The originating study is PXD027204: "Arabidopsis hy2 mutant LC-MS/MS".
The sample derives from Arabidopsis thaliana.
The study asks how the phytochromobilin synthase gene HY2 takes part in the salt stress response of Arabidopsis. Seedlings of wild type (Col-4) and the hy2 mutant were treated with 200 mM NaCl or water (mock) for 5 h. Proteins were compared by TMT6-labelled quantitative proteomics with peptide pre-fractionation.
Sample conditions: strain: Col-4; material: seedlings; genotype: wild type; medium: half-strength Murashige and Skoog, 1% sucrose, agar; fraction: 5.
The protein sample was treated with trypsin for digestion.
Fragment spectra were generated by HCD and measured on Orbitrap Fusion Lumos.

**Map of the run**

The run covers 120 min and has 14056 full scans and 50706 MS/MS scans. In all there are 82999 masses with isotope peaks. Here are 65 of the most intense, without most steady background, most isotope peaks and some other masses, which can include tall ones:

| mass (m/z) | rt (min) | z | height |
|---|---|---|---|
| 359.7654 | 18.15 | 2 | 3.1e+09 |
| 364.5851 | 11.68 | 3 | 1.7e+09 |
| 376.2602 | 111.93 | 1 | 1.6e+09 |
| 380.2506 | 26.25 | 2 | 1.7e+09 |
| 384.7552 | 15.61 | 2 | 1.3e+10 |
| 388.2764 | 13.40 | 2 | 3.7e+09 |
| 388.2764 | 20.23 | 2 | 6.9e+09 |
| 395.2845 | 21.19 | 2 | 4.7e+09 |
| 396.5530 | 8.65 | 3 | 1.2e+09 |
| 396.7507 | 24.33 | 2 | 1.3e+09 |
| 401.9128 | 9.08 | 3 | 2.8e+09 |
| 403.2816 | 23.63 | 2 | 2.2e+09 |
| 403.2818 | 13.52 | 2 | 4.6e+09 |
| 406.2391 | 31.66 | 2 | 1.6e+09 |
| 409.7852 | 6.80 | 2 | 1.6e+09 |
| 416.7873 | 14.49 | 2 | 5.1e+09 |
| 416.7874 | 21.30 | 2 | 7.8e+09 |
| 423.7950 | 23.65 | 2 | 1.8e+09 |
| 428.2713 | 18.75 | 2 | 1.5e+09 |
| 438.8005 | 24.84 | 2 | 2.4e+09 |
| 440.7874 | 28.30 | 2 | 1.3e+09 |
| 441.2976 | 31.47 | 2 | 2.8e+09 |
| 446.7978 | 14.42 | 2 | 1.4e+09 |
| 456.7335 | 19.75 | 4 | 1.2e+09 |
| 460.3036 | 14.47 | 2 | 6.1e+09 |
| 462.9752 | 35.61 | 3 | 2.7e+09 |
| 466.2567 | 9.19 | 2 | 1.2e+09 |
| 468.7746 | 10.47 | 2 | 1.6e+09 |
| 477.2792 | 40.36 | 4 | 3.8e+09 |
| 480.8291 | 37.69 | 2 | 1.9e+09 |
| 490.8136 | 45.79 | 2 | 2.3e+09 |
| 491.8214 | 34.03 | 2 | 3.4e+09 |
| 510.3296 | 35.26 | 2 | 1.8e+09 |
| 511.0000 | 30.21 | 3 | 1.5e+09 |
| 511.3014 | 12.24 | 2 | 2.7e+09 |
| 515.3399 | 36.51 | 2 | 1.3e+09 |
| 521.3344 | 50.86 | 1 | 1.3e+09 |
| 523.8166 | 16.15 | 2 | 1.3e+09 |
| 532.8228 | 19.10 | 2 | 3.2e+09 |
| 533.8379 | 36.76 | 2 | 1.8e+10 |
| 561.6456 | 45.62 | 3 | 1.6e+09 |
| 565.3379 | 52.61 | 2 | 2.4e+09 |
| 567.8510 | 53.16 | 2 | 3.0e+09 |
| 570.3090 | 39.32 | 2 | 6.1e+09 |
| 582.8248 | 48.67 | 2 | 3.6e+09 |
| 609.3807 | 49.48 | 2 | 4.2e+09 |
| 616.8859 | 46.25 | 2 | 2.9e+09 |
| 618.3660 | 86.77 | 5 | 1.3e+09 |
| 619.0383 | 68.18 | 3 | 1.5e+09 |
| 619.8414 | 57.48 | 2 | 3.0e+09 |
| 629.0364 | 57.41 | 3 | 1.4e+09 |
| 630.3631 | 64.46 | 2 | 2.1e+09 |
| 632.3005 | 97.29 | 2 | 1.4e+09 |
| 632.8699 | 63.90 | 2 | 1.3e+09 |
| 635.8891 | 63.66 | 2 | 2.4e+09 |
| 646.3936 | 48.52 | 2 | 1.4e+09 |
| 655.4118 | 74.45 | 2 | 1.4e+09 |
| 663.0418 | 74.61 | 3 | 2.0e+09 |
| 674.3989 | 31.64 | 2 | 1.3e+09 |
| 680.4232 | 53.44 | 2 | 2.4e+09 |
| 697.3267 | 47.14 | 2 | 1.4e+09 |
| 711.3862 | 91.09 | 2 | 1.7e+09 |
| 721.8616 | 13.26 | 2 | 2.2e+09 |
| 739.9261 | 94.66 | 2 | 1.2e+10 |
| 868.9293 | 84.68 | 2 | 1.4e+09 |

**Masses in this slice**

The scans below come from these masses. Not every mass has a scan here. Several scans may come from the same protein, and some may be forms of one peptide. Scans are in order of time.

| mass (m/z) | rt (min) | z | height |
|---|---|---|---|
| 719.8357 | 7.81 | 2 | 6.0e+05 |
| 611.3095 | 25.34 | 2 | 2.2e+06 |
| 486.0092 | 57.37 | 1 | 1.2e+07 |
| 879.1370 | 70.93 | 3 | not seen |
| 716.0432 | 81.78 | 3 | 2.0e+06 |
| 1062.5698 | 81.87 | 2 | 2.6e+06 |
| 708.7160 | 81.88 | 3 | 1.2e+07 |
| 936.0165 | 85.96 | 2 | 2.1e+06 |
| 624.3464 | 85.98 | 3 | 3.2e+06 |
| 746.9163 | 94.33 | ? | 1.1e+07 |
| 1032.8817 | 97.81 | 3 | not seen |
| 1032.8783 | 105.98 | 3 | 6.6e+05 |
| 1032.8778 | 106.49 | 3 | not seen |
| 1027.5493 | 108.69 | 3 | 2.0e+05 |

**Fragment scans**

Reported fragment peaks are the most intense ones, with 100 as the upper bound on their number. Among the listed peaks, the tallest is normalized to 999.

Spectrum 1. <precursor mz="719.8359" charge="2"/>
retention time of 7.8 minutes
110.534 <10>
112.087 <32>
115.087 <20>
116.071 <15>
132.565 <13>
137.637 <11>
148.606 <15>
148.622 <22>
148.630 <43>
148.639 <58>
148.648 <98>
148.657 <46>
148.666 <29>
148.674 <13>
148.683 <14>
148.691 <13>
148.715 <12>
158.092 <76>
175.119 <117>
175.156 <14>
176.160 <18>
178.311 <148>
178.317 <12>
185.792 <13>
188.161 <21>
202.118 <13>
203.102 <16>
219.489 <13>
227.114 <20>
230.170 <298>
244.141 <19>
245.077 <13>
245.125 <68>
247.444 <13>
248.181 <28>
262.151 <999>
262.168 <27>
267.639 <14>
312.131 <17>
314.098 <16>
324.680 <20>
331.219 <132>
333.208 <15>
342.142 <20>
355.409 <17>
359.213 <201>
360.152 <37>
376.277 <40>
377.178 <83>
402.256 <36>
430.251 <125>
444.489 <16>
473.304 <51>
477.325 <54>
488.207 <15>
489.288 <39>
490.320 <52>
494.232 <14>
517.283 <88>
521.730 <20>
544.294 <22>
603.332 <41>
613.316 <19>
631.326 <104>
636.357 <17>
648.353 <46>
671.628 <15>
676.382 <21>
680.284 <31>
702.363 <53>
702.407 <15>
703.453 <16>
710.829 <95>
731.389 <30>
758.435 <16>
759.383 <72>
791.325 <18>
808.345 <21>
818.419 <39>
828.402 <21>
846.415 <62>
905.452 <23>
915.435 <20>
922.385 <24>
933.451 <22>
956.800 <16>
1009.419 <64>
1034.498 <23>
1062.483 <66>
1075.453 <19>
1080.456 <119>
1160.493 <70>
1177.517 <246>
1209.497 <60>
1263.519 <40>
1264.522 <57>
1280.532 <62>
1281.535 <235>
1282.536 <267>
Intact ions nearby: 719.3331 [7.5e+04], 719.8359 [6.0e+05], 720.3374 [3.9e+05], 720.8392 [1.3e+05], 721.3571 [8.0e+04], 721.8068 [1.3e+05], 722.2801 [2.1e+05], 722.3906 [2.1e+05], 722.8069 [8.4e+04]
Ranking:
#1 (tmt)-EASNQSSEDSR 99%
From: Rhomboid-like protein 15 (RBL15, Q8LB17)
Peak assignments:
- y1, 175.119
- y2, 262.151
- y3, 377.178
- y6, 680.284
- y7, 808.345
- y8, 922.385
- y9, 1009.419
- y10, 1080.456
- b1, 359.213
- b2, 430.251
- b3, 517.283
- b4, 631.326
- b5, 759.383
- b6, 846.415
- b7, 933.451
- b8, 1062.483
- b9, 1177.517
- y1-NH3, 158.092
- y2-H2O, 244.141
- y2-NH3, 245.125
- y3-NH3, 360.152
- y4-H2O, 488.207
- b4-H2O, 613.316
- b6-H2O, 828.402
- b7-H2O, 915.435
- b9-NH3, 1160.493
- a1, 331.219
- a2, 402.256
- a3, 489.288
- a4, 603.332
- a5, 731.389
- a6, 818.419
- a7, 905.452
- a8, 1034.498
- precursor-H2O^2+, 710.829
- internal ED, 245.077
- imm R-NH3, 112.087
- tag ion, 230.170

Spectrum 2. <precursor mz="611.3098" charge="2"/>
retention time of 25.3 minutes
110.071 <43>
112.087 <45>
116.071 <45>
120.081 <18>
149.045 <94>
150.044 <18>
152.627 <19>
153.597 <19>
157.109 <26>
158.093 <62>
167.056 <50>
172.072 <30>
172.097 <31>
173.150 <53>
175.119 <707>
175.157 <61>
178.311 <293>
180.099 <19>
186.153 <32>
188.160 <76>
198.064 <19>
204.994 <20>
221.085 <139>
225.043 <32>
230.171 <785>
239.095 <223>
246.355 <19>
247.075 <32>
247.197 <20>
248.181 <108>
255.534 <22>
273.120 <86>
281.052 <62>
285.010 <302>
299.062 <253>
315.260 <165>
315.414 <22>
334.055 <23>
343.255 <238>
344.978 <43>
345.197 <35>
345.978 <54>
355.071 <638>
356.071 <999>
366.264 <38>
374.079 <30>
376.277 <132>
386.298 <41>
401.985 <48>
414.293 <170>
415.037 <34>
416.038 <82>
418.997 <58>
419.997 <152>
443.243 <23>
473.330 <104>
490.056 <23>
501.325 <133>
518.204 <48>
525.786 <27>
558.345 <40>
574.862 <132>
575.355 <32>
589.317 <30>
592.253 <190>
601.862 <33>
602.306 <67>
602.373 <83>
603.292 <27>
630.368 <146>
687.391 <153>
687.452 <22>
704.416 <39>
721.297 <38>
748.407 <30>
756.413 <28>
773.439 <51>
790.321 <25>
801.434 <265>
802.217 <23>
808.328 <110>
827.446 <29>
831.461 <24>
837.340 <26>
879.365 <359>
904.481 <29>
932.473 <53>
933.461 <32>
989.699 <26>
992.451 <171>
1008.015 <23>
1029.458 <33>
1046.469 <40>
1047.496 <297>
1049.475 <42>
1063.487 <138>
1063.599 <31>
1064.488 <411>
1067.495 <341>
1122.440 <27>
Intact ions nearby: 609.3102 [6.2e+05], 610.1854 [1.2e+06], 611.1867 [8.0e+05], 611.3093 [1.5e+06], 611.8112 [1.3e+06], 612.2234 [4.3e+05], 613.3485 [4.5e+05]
Ranking:
#1 (tmt)-LASEGNMDR 99%
From: Uncharacterized protein (At3g45630, A0A654FD35)
Peak assignments:
- y1, 175.119
- y5, 592.253
- y6, 721.297
- y7, 808.328
- y8, 879.365
- b1, 343.255
- b2, 414.293
- b3, 501.325
- b4, 630.368
- b5, 687.391
- b6, 801.434
- b7, 932.473
- b8, 1047.496
- y1-H2O, 157.109
- y1-NH3, 158.093
- y2-NH3, 273.120
- y4-NH3, 518.204
- y7-H2O, 790.321
- a1, 315.260
- a2, 386.298
- a3, 473.330
- a4, 602.373
- a6, 773.439
- a7, 904.481
- precursor-H2O^2+, 602.306
- imm R-NH3, 112.087
- tag ion, 230.171

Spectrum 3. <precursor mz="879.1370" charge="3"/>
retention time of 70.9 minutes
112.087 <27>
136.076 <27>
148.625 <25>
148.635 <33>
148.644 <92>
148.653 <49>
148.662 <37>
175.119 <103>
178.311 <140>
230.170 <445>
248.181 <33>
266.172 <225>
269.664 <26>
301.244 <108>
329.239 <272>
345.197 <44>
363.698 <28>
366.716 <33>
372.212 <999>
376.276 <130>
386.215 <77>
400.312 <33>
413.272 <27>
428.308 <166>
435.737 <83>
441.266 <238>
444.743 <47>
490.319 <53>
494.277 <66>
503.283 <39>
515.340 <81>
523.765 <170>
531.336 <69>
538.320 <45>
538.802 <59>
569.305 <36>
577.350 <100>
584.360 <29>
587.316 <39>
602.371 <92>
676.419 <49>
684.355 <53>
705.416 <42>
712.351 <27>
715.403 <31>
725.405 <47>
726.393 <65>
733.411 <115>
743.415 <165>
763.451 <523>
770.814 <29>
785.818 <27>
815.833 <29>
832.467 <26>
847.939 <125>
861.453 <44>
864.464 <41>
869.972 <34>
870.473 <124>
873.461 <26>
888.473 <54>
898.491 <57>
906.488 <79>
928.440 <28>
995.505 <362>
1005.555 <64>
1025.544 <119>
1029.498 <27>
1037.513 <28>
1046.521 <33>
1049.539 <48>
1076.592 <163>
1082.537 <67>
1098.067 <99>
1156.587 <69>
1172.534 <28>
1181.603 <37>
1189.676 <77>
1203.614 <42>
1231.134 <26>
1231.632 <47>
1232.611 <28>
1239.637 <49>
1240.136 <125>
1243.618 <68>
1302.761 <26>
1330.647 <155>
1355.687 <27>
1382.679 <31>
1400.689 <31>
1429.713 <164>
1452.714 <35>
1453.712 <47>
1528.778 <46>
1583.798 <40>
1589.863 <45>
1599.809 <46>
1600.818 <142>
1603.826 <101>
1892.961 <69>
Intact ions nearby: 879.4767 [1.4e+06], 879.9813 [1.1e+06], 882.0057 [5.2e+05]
Ranking:
#1 (tmt)-PNPPPSSVAILTADTSDPDSLRR 99%
From: Probable mitochondrial saccharopine dehydrogenase-like oxidoreductase At5g39410 (At5g39410, Q8LGI2)
Peak assignments:
- y1, 175.119
- y4, 531.336
- y4^2+, 266.172
- y6, 743.415
- y6^2+, 372.212
- y9, 1046.521
- y9^2+, 523.765
- y20^2+, 1049.539
- y21^2+, 1098.067
- b2, 441.266
- b3, 538.320
- b7, 906.488
- b8, 1005.555
- b9, 1076.592
- b10, 1189.676
- b11, 1302.761
- b14, 1589.863
- b17, 1892.961
- b22^2+, 1231.134
- y6-H2O, 725.405
- y6-NH3, 726.393
- y6-NH3^2+, 363.698
- y8-NH3, 928.440
- y9-NH3, 1029.498
- b5-NH3, 715.403
- b7-H2O, 888.473
- a2, 413.272
- precursor-NH3^3+, 873.461
- internal PDSLR, 569.305
- imm R-NH3, 112.087
- tag ion, 230.170
- b22^2+ M+1, 1231.632

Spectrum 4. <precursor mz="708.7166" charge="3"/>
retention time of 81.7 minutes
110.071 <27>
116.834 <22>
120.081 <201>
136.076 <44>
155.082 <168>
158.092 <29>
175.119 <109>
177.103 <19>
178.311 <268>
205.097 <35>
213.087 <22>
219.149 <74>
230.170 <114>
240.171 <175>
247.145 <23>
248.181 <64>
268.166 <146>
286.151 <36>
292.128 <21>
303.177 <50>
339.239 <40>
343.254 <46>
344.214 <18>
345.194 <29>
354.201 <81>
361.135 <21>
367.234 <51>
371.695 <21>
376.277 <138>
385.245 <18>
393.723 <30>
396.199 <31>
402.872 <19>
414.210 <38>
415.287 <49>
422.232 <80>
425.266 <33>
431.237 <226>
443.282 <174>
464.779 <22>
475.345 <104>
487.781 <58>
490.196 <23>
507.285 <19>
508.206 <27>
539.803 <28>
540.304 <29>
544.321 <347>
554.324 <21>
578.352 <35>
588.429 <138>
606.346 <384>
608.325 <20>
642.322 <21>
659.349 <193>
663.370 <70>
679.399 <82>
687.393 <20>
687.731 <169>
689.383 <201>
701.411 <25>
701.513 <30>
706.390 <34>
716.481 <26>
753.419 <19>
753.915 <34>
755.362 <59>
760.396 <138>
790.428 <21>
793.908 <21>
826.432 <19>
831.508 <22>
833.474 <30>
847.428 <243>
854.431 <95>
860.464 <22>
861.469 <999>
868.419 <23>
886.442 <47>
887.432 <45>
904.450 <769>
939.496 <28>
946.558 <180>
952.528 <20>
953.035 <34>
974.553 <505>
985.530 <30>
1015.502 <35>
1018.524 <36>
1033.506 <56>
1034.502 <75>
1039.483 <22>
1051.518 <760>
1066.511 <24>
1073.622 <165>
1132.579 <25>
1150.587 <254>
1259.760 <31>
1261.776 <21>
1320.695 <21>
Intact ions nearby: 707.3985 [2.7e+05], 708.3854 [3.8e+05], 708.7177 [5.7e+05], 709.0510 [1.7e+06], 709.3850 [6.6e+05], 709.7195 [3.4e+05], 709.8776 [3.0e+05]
Ranking:
#1 (tmt)-GGVYTPGIVFGSTDIQQR 99%
From: Probable mitochondrial saccharopine dehydrogenase-like oxidoreductase At5g39410 (At5g39410, Q8LGI2)
Peak assignments:
- y1, 175.119
- y2, 303.177
- y3, 431.237
- y4, 544.321
- y5, 659.349
- y6, 760.396
- y7, 847.428
- y8, 904.450
- y9, 1051.518
- y10, 1150.587
- y12, 1320.695
- b2, 344.214
- b3, 443.282
- b4, 606.346
- b7, 861.469
- b8, 974.553
- b9, 1073.622
- y1-NH3, 158.092
- y2-NH3, 286.151
- y3-NH3, 414.210
- y5-NH3, 642.322
- y6-H2O^2+, 371.695
- y8-H2O, 886.442
- y8-NH3, 887.432
- y9-H2O, 1033.506
- y10-H2O, 1132.579
- b5-H2O, 689.383
- a3, 415.287
- a4, 578.352
- a7, 833.474
- a8, 946.558
- internal PG, 155.082
- internal FG-CO, 177.103
- internal FG, 205.097
- internal VF-CO, 219.149
- internal VF, 247.145
- internal PGI, 268.166
- internal FGS, 292.128
- internal GSTD, 361.135
- internal PGIV, 367.234
- imm F, 120.081
- imm Y, 136.076
- tag ion, 230.170

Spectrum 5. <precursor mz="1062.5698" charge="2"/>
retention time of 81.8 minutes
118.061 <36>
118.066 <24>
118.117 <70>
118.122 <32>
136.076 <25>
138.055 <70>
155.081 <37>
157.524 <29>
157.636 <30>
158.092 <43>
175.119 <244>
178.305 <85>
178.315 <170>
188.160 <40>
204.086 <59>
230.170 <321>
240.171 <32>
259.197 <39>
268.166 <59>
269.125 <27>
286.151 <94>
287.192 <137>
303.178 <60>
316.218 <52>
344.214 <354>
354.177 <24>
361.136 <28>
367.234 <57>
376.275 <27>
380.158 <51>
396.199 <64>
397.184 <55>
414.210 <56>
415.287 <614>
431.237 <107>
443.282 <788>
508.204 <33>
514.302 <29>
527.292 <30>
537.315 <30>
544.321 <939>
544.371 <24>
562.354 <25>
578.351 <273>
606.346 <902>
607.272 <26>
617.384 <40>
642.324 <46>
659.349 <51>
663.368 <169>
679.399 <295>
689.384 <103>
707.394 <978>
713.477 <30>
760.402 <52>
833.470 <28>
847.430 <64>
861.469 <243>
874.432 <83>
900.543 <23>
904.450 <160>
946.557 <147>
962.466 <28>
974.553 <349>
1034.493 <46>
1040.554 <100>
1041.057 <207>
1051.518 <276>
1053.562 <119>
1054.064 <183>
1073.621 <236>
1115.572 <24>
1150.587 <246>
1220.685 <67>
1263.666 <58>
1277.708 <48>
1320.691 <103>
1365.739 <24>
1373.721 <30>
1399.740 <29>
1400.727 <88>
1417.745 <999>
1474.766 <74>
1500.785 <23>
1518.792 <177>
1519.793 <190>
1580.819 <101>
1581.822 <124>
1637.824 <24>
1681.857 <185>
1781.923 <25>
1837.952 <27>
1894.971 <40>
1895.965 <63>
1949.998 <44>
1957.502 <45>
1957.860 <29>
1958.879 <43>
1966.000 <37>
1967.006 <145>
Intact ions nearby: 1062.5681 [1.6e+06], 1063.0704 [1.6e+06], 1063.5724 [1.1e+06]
Same neutral mass as scan 4, at another charge and at about the same time. The peaks in common include that scan's y4, y5, y6, y7, y8, y9, y10 and y12.
Ranking:
#1 (tmt)-GGVYTPGIVFGSTDIQQR 99%
From: Probable mitochondrial saccharopine dehydrogenase-like oxidoreductase At5g39410 (At5g39410, Q8LGI2)
Peak assignments:
- y1, 175.119
- y2, 303.178
- y3, 431.237
- y4, 544.321
- y5, 659.349
- y6, 760.402
- y7, 847.430
- y8, 904.450
- y9, 1051.518
- y10, 1150.587
- y11, 1263.666
- y12, 1320.691
- y13, 1417.745
- y14, 1518.792
- y15, 1681.857
- y17, 1837.952
- b1, 287.192
- b2, 344.214
- b3, 443.282
- b4, 606.346
- b5, 707.394
- b7, 861.469
- b8, 974.553
- b9, 1073.621
- b10, 1220.685
- b11, 1277.708
- b14, 1580.819
- y1-NH3, 158.092
- y2-NH3, 286.151
- y3-NH3, 414.210
- y4-NH3, 527.292
- y5-NH3, 642.324
- y9-NH3, 1034.493
- y13-H2O, 1399.740
- y13-NH3, 1400.727
- y14-H2O, 1500.785
- b5-H2O, 689.384
- a1, 259.197
- a2, 316.218
- a3, 415.287
- a4, 578.351
- a5, 679.399
- a7, 833.470
- a8, 946.557
- precursor-H2O^2+, 1053.562
- precursor-NH3^2+, 1054.064
- internal PG, 155.081
- internal PGI, 268.166
- internal GSTD, 361.136
- internal PGIV, 367.234
- internal PGIVF, 514.302
- imm Y, 136.076
- tag ion, 230.170
- y14 M+1, 1519.793
- b14 M+1, 1581.822

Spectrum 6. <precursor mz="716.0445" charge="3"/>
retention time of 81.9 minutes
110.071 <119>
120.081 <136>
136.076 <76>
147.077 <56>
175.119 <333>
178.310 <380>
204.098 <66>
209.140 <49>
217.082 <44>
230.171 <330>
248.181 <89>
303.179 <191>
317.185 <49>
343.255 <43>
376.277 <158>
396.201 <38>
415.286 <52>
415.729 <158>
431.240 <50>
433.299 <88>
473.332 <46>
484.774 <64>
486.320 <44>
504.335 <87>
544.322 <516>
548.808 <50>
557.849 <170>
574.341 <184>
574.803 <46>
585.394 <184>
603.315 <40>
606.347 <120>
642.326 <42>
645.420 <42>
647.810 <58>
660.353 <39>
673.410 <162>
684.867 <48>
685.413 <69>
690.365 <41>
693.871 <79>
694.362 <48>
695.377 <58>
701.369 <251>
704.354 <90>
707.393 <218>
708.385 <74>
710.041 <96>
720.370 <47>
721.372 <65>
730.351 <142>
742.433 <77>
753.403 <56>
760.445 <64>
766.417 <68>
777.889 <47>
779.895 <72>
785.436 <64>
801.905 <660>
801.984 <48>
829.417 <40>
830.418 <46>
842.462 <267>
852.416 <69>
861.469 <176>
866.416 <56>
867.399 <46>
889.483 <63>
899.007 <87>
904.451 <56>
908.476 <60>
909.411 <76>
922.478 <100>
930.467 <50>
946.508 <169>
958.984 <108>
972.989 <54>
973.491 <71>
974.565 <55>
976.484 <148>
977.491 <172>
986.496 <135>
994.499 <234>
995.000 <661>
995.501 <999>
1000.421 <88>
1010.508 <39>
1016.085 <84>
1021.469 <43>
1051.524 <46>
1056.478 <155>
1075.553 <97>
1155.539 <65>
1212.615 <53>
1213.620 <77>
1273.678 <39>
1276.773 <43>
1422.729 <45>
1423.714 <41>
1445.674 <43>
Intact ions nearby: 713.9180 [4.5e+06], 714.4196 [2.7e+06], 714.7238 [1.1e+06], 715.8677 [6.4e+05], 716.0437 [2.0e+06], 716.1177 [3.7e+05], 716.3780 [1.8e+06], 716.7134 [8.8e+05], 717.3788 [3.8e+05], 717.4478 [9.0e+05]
Ranking: none found

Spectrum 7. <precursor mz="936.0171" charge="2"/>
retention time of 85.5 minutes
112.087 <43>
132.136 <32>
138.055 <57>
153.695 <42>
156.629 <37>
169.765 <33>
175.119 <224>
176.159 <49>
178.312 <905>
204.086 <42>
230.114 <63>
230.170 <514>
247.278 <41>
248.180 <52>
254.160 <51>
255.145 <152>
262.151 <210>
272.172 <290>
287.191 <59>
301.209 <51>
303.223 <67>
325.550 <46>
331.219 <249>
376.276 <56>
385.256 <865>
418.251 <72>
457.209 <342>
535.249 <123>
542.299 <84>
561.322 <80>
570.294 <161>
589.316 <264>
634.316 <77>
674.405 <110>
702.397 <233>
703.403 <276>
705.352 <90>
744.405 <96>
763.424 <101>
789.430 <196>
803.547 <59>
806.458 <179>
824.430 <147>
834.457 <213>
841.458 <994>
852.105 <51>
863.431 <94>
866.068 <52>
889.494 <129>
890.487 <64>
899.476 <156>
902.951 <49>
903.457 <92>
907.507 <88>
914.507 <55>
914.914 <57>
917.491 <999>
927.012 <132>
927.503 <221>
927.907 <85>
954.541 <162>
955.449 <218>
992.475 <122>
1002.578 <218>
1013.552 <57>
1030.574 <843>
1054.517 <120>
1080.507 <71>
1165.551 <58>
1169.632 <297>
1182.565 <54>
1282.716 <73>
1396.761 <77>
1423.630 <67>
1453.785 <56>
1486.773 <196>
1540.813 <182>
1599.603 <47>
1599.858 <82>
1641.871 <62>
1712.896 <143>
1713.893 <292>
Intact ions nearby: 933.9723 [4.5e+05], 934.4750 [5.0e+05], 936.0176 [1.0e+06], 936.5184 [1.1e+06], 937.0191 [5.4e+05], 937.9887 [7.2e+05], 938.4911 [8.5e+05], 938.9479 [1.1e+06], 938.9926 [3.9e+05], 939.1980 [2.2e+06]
Ranking:
#1 (tmt)-TSGNLSQIPPFDIPR 99%
From: Plastid-lipid-associated protein 6, chloroplastic (PAP6, Q9LW57)
Peak assignments:
- y1, 175.119
- y2, 272.172
- y3, 385.256
- y6, 744.405
- y7, 841.458
- y8, 954.541
- y10, 1169.632
- y11, 1282.716
- y12, 1396.761
- y13, 1453.785
- y14, 1540.813
- b1, 331.219
- b2, 418.251
- b4, 589.316
- b5, 702.397
- b6, 789.430
- b7, 917.491
- b8, 1030.574
- b12, 1486.773
- b13, 1599.858
- y2-H2O, 254.160
- y2-NH3, 255.145
- y7-NH3, 824.430
- b7-H2O, 899.476
- b8-NH3, 1013.552
- a1, 303.223
- a4, 561.322
- a5, 674.405
- a7, 889.494
- a8, 1002.578
- precursor-H2O^2+, 927.012
- precursor-NH3^2+, 927.503
- internal PPFD, 457.209
- internal PPFDI, 570.294
- imm R-NH3, 112.087
- tag ion, 230.170

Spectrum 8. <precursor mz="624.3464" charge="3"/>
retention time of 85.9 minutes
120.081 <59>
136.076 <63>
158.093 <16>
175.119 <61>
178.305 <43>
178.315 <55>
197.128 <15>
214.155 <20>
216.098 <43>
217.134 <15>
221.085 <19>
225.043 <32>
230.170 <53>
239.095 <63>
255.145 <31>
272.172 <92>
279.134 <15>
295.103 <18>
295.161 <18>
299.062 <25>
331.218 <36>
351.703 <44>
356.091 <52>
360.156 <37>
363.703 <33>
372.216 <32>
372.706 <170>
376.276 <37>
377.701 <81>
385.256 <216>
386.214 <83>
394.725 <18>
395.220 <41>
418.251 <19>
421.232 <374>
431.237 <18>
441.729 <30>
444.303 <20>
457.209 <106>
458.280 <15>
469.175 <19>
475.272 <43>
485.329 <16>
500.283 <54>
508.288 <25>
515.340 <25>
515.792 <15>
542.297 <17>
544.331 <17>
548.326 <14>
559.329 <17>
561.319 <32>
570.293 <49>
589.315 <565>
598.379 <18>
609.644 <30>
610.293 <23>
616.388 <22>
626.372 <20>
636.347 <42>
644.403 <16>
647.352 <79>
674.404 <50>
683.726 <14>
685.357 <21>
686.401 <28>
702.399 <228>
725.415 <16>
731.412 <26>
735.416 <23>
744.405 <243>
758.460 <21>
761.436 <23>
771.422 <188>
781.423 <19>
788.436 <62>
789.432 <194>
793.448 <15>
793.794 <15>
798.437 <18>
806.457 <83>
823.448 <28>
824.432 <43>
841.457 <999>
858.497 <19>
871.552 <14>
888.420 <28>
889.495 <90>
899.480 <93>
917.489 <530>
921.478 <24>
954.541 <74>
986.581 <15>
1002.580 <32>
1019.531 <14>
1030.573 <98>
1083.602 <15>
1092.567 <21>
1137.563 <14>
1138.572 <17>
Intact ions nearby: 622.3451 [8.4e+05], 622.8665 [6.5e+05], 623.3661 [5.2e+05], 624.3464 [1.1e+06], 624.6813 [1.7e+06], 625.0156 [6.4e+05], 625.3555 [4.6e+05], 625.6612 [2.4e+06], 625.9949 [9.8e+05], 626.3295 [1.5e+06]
Same neutral mass as scan 7, in a different charge state and at about the same time. Shared peaks include scan 7's b7, b8, y1, y2, y3, y6, y7 and y8.
Ranking:
#1 (tmt)-TSGNLSQIPPFDIPR 99%
From: Plastid-lipid-associated protein 6, chloroplastic (PAP6, Q9LW57)
Peak assignments:
- y1, 175.119
- y2, 272.172
- y3, 385.256
- y4, 500.283
- y5, 647.352
- y6, 744.405
- y6^2+, 372.706
- y7, 841.457
- y7^2+, 421.232
- y8, 954.541
- b1, 331.218
- b2, 418.251
- b3, 475.272
- b4, 589.315
- b5, 702.399
- b6, 789.432
- b7, 917.489
- b8, 1030.573
- y1-NH3, 158.093
- y2-NH3, 255.145
- y6-H2O^2+, 363.703
- y7-H2O, 823.448
- y7-NH3, 824.432
- b6-H2O, 771.422
- b7-H2O, 899.480
- a4, 561.319
- a5, 674.404
- a6, 761.436
- a7, 889.495
- a8, 1002.580
- internal SQ, 216.098
- internal PFD, 360.156
- internal PPFD, 457.209
- internal PPFDI, 570.293
- imm F, 120.081
- tag ion, 230.170

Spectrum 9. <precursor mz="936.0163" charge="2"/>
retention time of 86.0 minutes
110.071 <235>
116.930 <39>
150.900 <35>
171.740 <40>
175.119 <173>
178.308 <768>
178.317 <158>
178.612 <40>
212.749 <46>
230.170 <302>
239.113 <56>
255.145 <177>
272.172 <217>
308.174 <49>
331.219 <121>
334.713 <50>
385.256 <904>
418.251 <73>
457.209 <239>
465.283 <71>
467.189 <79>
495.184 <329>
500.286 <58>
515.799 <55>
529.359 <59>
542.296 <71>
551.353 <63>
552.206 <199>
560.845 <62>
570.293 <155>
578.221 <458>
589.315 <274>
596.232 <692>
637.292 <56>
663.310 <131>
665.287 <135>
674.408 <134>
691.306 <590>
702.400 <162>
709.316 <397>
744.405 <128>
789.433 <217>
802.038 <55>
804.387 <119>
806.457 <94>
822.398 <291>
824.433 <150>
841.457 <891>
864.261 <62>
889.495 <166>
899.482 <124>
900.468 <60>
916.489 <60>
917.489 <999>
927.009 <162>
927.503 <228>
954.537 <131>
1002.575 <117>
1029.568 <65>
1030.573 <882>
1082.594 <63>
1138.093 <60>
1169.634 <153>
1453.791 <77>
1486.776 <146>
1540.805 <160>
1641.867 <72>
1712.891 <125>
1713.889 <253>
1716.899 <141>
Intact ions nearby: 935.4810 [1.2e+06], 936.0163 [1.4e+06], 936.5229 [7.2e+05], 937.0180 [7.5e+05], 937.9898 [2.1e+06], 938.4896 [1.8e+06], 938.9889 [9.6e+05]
The same neutral mass as scan 8, in a different charge state and at about the same time. Shared peaks include that scan's b8, y1, y2, y3, y4, y6, y7 and y8.
Ranking:
#1 (tmt)-TSGNLSQIPPFDIPR 99%
From: Plastid-lipid-associated protein 6, chloroplastic (PAP6, Q9LW57)
Peak assignments:
- y1, 175.119
- y2, 272.172
- y3, 385.256
- y4, 500.286
- y6, 744.405
- y7, 841.457
- y8, 954.537
- y9, 1082.594
- y10, 1169.634
- y13, 1453.791
- y14, 1540.805
- b1, 331.219
- b2, 418.251
- b4, 589.315
- b5, 702.400
- b6, 789.433
- b7, 917.489
- b8, 1030.573
- b12, 1486.776
- y2-NH3, 255.145
- y7-NH3, 824.433
- b7-H2O, 899.482
- b7-NH3, 900.468
- a5, 674.408
- a7, 889.495
- a8, 1002.575
- precursor-H2O^2+, 927.009
- precursor-NH3^2+, 927.503
- internal PPFD, 457.209
- internal PPFDI, 570.293
- tag ion, 230.170

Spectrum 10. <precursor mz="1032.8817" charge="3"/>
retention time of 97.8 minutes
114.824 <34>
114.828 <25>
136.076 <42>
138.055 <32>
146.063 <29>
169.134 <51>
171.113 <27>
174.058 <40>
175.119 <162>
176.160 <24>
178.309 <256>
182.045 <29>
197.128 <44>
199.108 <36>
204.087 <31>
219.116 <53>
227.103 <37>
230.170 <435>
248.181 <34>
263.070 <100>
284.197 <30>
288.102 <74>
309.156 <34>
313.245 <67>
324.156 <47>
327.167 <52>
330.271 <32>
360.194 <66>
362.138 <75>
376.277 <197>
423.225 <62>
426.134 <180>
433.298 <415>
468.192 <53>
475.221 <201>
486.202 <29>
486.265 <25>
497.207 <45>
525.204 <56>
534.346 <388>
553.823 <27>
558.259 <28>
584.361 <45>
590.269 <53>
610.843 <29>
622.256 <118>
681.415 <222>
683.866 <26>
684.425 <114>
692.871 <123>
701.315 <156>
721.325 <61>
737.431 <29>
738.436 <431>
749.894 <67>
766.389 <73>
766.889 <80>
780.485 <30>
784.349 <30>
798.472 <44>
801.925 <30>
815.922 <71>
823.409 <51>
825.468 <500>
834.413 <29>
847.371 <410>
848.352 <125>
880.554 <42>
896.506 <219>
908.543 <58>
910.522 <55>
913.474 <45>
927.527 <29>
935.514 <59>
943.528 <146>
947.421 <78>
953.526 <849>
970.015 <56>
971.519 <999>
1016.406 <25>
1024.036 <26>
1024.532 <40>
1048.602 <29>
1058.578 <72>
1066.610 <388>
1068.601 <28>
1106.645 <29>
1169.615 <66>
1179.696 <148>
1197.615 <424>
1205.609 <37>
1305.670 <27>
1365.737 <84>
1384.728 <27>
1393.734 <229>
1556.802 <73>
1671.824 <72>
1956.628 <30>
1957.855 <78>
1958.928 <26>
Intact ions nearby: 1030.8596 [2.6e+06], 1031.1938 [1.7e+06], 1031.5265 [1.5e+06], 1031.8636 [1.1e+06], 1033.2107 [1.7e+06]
Ranking:
#1 (ac)-MNPTQK(tmt)PEPVYDM(ox)VILGASGFTGK(tmt) 99%
From: Probable mitochondrial saccharopine dehydrogenase-like oxidoreductase At5g39410 (At5g39410, Q8LGI2)
Peak assignments:
- y1, 376.277
- y2, 433.298
- y3, 534.346
- y4, 681.415
- y5, 738.436
- y6, 825.468
- y7, 896.506
- y8, 953.526
- y9, 1066.610
- y10, 1179.696
- b1, 174.058
- b2, 288.102
- b4, 486.202
- b6, 971.519
- b6^2+, 486.265
- b8, 1197.615
- b10, 1393.734
- b11, 1556.802
- b12, 1671.824
- y8-H2O, 935.514
- y9-H2O, 1048.602
- b4-H2O, 468.192
- a1, 146.063
- a6, 943.528
- a8, 1169.615
- a10, 1365.737
- internal PV-CO, 169.134
- internal LG, 171.113
- internal PV, 197.128
- internal PT, 199.108
- internal PE, 227.103
- internal DM(ox), 263.070
- internal ILG, 284.197
- internal PTQ-H2O, 309.156
- internal PEP, 324.156
- internal PTQ, 327.167
- internal PVY, 360.194
- internal DM(ox)V, 362.138
- internal PEPV, 423.225
- internal YDM(ox), 426.134
- internal PVYD, 475.221
- internal VYDM(ox), 525.204
- internal K(tmt)PE, 584.361
- internal PVYDM(ox), 622.256
- internal PTQK(tmt), 684.425
- internal PEPVYD, 701.315
- internal PVYDM(ox)V, 721.325
- internal PTQK(tmt)PE, 910.522
- imm Y, 136.076
- tag ion, 230.170

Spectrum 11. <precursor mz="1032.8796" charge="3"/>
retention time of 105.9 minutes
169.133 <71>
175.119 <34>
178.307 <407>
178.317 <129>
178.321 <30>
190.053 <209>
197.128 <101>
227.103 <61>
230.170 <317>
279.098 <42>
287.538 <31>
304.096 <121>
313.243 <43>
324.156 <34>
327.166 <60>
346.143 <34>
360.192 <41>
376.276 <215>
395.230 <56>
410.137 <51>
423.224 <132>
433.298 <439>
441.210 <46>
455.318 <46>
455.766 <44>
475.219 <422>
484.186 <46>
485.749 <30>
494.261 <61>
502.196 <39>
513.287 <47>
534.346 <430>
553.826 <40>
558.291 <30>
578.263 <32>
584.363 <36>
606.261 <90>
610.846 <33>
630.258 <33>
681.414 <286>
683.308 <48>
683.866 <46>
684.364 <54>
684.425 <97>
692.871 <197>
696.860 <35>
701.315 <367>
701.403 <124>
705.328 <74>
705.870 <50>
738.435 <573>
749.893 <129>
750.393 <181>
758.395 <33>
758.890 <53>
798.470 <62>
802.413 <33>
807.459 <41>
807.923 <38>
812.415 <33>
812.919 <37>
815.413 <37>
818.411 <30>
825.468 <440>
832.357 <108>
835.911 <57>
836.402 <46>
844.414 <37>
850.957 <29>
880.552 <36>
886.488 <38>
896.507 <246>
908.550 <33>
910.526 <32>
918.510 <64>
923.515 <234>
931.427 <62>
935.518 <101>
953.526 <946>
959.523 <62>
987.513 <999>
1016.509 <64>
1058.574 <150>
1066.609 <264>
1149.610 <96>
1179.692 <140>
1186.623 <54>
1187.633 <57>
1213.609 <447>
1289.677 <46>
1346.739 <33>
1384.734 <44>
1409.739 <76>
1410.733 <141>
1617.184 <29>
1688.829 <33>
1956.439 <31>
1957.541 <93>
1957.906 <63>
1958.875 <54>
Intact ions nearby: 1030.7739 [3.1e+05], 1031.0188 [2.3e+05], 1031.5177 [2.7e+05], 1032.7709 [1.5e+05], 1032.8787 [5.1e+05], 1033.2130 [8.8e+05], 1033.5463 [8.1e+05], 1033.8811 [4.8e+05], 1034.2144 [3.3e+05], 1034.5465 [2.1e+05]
The same precursor as scan 10, but 8 min later. A modification may sit on another residue here, which would move the fragments between the two sites. Recurring here: scan 10's y3, y4, y5, y6, y7, y8, y9 and y10.
Ranking:
#1 (ac)-M(ox)NPTQK(tmt)PEPVYDMVILGASGFTGK(tmt) 99%
From: Probable mitochondrial saccharopine dehydrogenase-like oxidoreductase At5g39410 (At5g39410, Q8LGI2)
Peak assignments:
- y1, 376.276
- y2, 433.298
- y3, 534.346
- y4, 681.414
- y5, 738.435
- y6, 825.468
- y7, 896.507
- y8, 953.526
- y9, 1066.609
- y10, 1179.692
- b1, 190.053
- b2, 304.096
- b4, 502.196
- b5, 630.258
- b6, 987.513
- b6^2+, 494.261
- b8, 1213.609
- b10, 1409.739
- b12^2+, 844.414
- y6-H2O, 807.459
- y8-H2O, 935.518
- b4-H2O, 484.186
- b6-CH4SO, 923.515
- b6-NH3^2+, 485.749
- b8-CH4SO, 1149.610
- b10-NH3^2+, 696.860
- a6, 959.523
- internal PV-CO, 169.133
- internal PV, 197.128
- internal PE, 227.103
- internal YD, 279.098
- internal PEP, 324.156
- internal PTQ, 327.166
- internal DMV, 346.143
- internal PVY, 360.192
- internal YDM, 410.137
- internal PEPV, 423.224
- internal NPTQ, 441.210
- internal K(tmt)P, 455.318
- internal PVYD, 475.219
- internal K(tmt)PE, 584.363
- internal PVYDM, 606.261
- internal PTQK(tmt), 684.425
- internal PEPVYD, 701.315
- internal PVYDMV, 705.328
- internal PTQK(tmt)PE, 910.526
- tag ion, 230.170

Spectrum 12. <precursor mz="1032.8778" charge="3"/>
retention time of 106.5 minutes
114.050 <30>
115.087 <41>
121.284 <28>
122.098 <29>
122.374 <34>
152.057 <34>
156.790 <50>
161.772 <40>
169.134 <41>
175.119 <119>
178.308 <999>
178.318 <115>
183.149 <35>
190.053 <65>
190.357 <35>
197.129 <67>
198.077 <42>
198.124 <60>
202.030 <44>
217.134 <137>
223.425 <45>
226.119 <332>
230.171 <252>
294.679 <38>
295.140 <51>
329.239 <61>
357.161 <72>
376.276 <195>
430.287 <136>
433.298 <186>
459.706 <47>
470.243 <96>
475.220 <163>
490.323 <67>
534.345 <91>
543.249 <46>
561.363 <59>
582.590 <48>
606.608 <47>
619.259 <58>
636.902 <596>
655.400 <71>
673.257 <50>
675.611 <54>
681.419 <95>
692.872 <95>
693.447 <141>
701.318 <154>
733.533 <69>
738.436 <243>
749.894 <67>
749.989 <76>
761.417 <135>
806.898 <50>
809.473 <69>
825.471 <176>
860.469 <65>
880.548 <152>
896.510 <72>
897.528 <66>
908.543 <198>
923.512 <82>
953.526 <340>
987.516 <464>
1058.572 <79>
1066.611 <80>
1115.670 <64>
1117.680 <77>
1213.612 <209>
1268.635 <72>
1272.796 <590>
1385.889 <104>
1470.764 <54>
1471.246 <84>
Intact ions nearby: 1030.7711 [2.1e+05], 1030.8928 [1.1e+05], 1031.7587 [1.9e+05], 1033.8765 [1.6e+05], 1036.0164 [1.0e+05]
The same precursor as scan 11. The peaks in common include scan 11's y2, y3, y4, y5, y6, y7, y8 and y9.
Ranking:
#1 (ac)-M(ox)NPTQK(tmt)PEPVYDMVILGASGFTGK(tmt) 99%
From: Probable mitochondrial saccharopine dehydrogenase-like oxidoreductase At5g39410 (At5g39410, Q8LGI2)
Peak assignments:
- y1, 376.276
- y2, 433.298
- y3, 534.345
- y4, 681.419
- y5, 738.436
- y6, 825.471
- y7, 896.510
- y8, 953.526
- y9, 1066.611
- b1, 190.053
- b6, 987.516
- b8, 1213.612
- b6-CH4SO, 923.512
- internal PVYD, 475.220
- internal PEPVYD, 701.318
- tag ion, 230.171

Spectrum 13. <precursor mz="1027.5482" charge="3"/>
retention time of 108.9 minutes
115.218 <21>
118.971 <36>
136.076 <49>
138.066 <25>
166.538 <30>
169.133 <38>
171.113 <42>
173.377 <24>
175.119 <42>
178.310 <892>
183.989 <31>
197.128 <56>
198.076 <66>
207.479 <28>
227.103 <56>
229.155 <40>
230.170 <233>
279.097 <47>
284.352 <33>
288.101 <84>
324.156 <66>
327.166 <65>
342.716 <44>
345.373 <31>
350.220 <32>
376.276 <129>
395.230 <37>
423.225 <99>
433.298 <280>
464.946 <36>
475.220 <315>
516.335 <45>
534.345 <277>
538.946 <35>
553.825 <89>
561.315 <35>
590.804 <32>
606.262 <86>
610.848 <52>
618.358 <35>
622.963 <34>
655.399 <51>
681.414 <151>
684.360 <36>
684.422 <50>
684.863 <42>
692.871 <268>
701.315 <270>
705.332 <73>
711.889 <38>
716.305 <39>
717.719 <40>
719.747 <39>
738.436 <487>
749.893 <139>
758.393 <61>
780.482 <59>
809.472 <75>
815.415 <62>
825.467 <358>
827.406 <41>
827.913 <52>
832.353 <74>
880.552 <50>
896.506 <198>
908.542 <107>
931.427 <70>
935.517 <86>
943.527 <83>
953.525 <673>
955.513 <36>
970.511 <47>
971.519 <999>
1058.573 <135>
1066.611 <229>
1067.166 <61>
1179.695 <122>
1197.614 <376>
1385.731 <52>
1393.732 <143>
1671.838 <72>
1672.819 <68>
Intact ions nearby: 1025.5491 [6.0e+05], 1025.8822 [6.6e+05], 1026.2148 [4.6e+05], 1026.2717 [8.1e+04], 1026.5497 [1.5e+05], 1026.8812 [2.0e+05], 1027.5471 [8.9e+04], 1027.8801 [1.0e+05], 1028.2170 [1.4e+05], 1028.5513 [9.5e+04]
Relative to scan 12, the neutral mass is about 15.99 Da lighter. Recurring here: that scan's y2, y3, y4, y5, y6, y7, y8 and y9. Shifted by that mass: that scan's b6 to 971.519, b8 to 1197.614.
Ranking:
#1 (ac)-MNPTQK(tmt)PEPVYDMVILGASGFTGK(tmt) 99%
From: Probable mitochondrial saccharopine dehydrogenase-like oxidoreductase At5g39410 (At5g39410, Q8LGI2)
Peak assignments:
- y1, 376.276
- y2, 433.298
- y3, 534.345
- y4, 681.414
- y5, 738.436
- y6, 825.467
- y7, 896.506
- y8, 953.525
- y9, 1066.611
- y10, 1179.695
- b2, 288.101
- b6, 971.519
- b8, 1197.614
- b10, 1393.732
- b12, 1671.838
- y3-H2O, 516.335
- y8-H2O, 935.517
- b12-H2O^2+, 827.406
- a6, 943.527
- internal PV-CO, 169.133
- internal LG, 171.113
- internal PV, 197.128
- internal PE, 227.103
- internal YD, 279.097
- internal PEP, 324.156
- internal PTQ, 327.166
- internal PEPV, 423.225
- internal PVYD, 475.220
- internal PVYDM, 606.262
- internal PTQK(tmt), 684.422
- internal PEPVYD, 701.315
- internal PVYDMV, 705.332
- imm Y, 136.076
- tag ion, 230.170
- b12-H2O^2+ M+1, 827.913

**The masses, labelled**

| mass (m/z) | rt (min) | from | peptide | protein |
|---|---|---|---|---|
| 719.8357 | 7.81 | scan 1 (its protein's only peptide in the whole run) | (tmt)-EASNQSSEDSR | RBL15 (rests on one peptide) |
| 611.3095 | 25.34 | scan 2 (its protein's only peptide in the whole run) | (tmt)-LASEGNMDR | Uncharacterized protein (A0A654FD35) (rests on one peptide) |
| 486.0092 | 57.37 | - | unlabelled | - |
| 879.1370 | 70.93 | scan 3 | (tmt)-PNPPPSSVAILTADTSDPDSLRR | At5g39410 |
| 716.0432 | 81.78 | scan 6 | unlabelled | - |
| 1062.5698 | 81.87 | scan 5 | (tmt)-GGVYTPGIVFGSTDIQQR | At5g39410 |
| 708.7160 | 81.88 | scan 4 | (tmt)-GGVYTPGIVFGSTDIQQR | At5g39410 |
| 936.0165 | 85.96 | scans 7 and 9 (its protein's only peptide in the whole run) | (tmt)-TSGNLSQIPPFDIPR | PAP6 (rests on one peptide) |
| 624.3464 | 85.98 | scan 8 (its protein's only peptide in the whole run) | (tmt)-TSGNLSQIPPFDIPR | PAP6 (rests on one peptide) |
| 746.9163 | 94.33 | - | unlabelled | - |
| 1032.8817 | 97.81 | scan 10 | (ac)-MNPTQK(tmt)PEPVYDM(ox)VILGASGFTGK(tmt) | At5g39410 |
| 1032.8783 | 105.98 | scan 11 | (ac)-M(ox)NPTQK(tmt)PEPVYDMVILGASGFTGK(tmt) | At5g39410 |
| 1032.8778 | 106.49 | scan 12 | (ac)-M(ox)NPTQK(tmt)PEPVYDMVILGASGFTGK(tmt) | At5g39410 |
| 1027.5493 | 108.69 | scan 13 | (ac)-MNPTQK(tmt)PEPVYDMVILGASGFTGK(tmt) | At5g39410 |

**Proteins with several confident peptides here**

- Scans 3, 4, 5, 10, 11, 12 and 13: 3 peptides of Probable mitochondrial saccharopine dehydrogenase-like oxidoreductase At5g39410 (At5g39410, Q8LGI2). These scans cover residues 1-24, 65-87 and 419-436 of its 454 residues.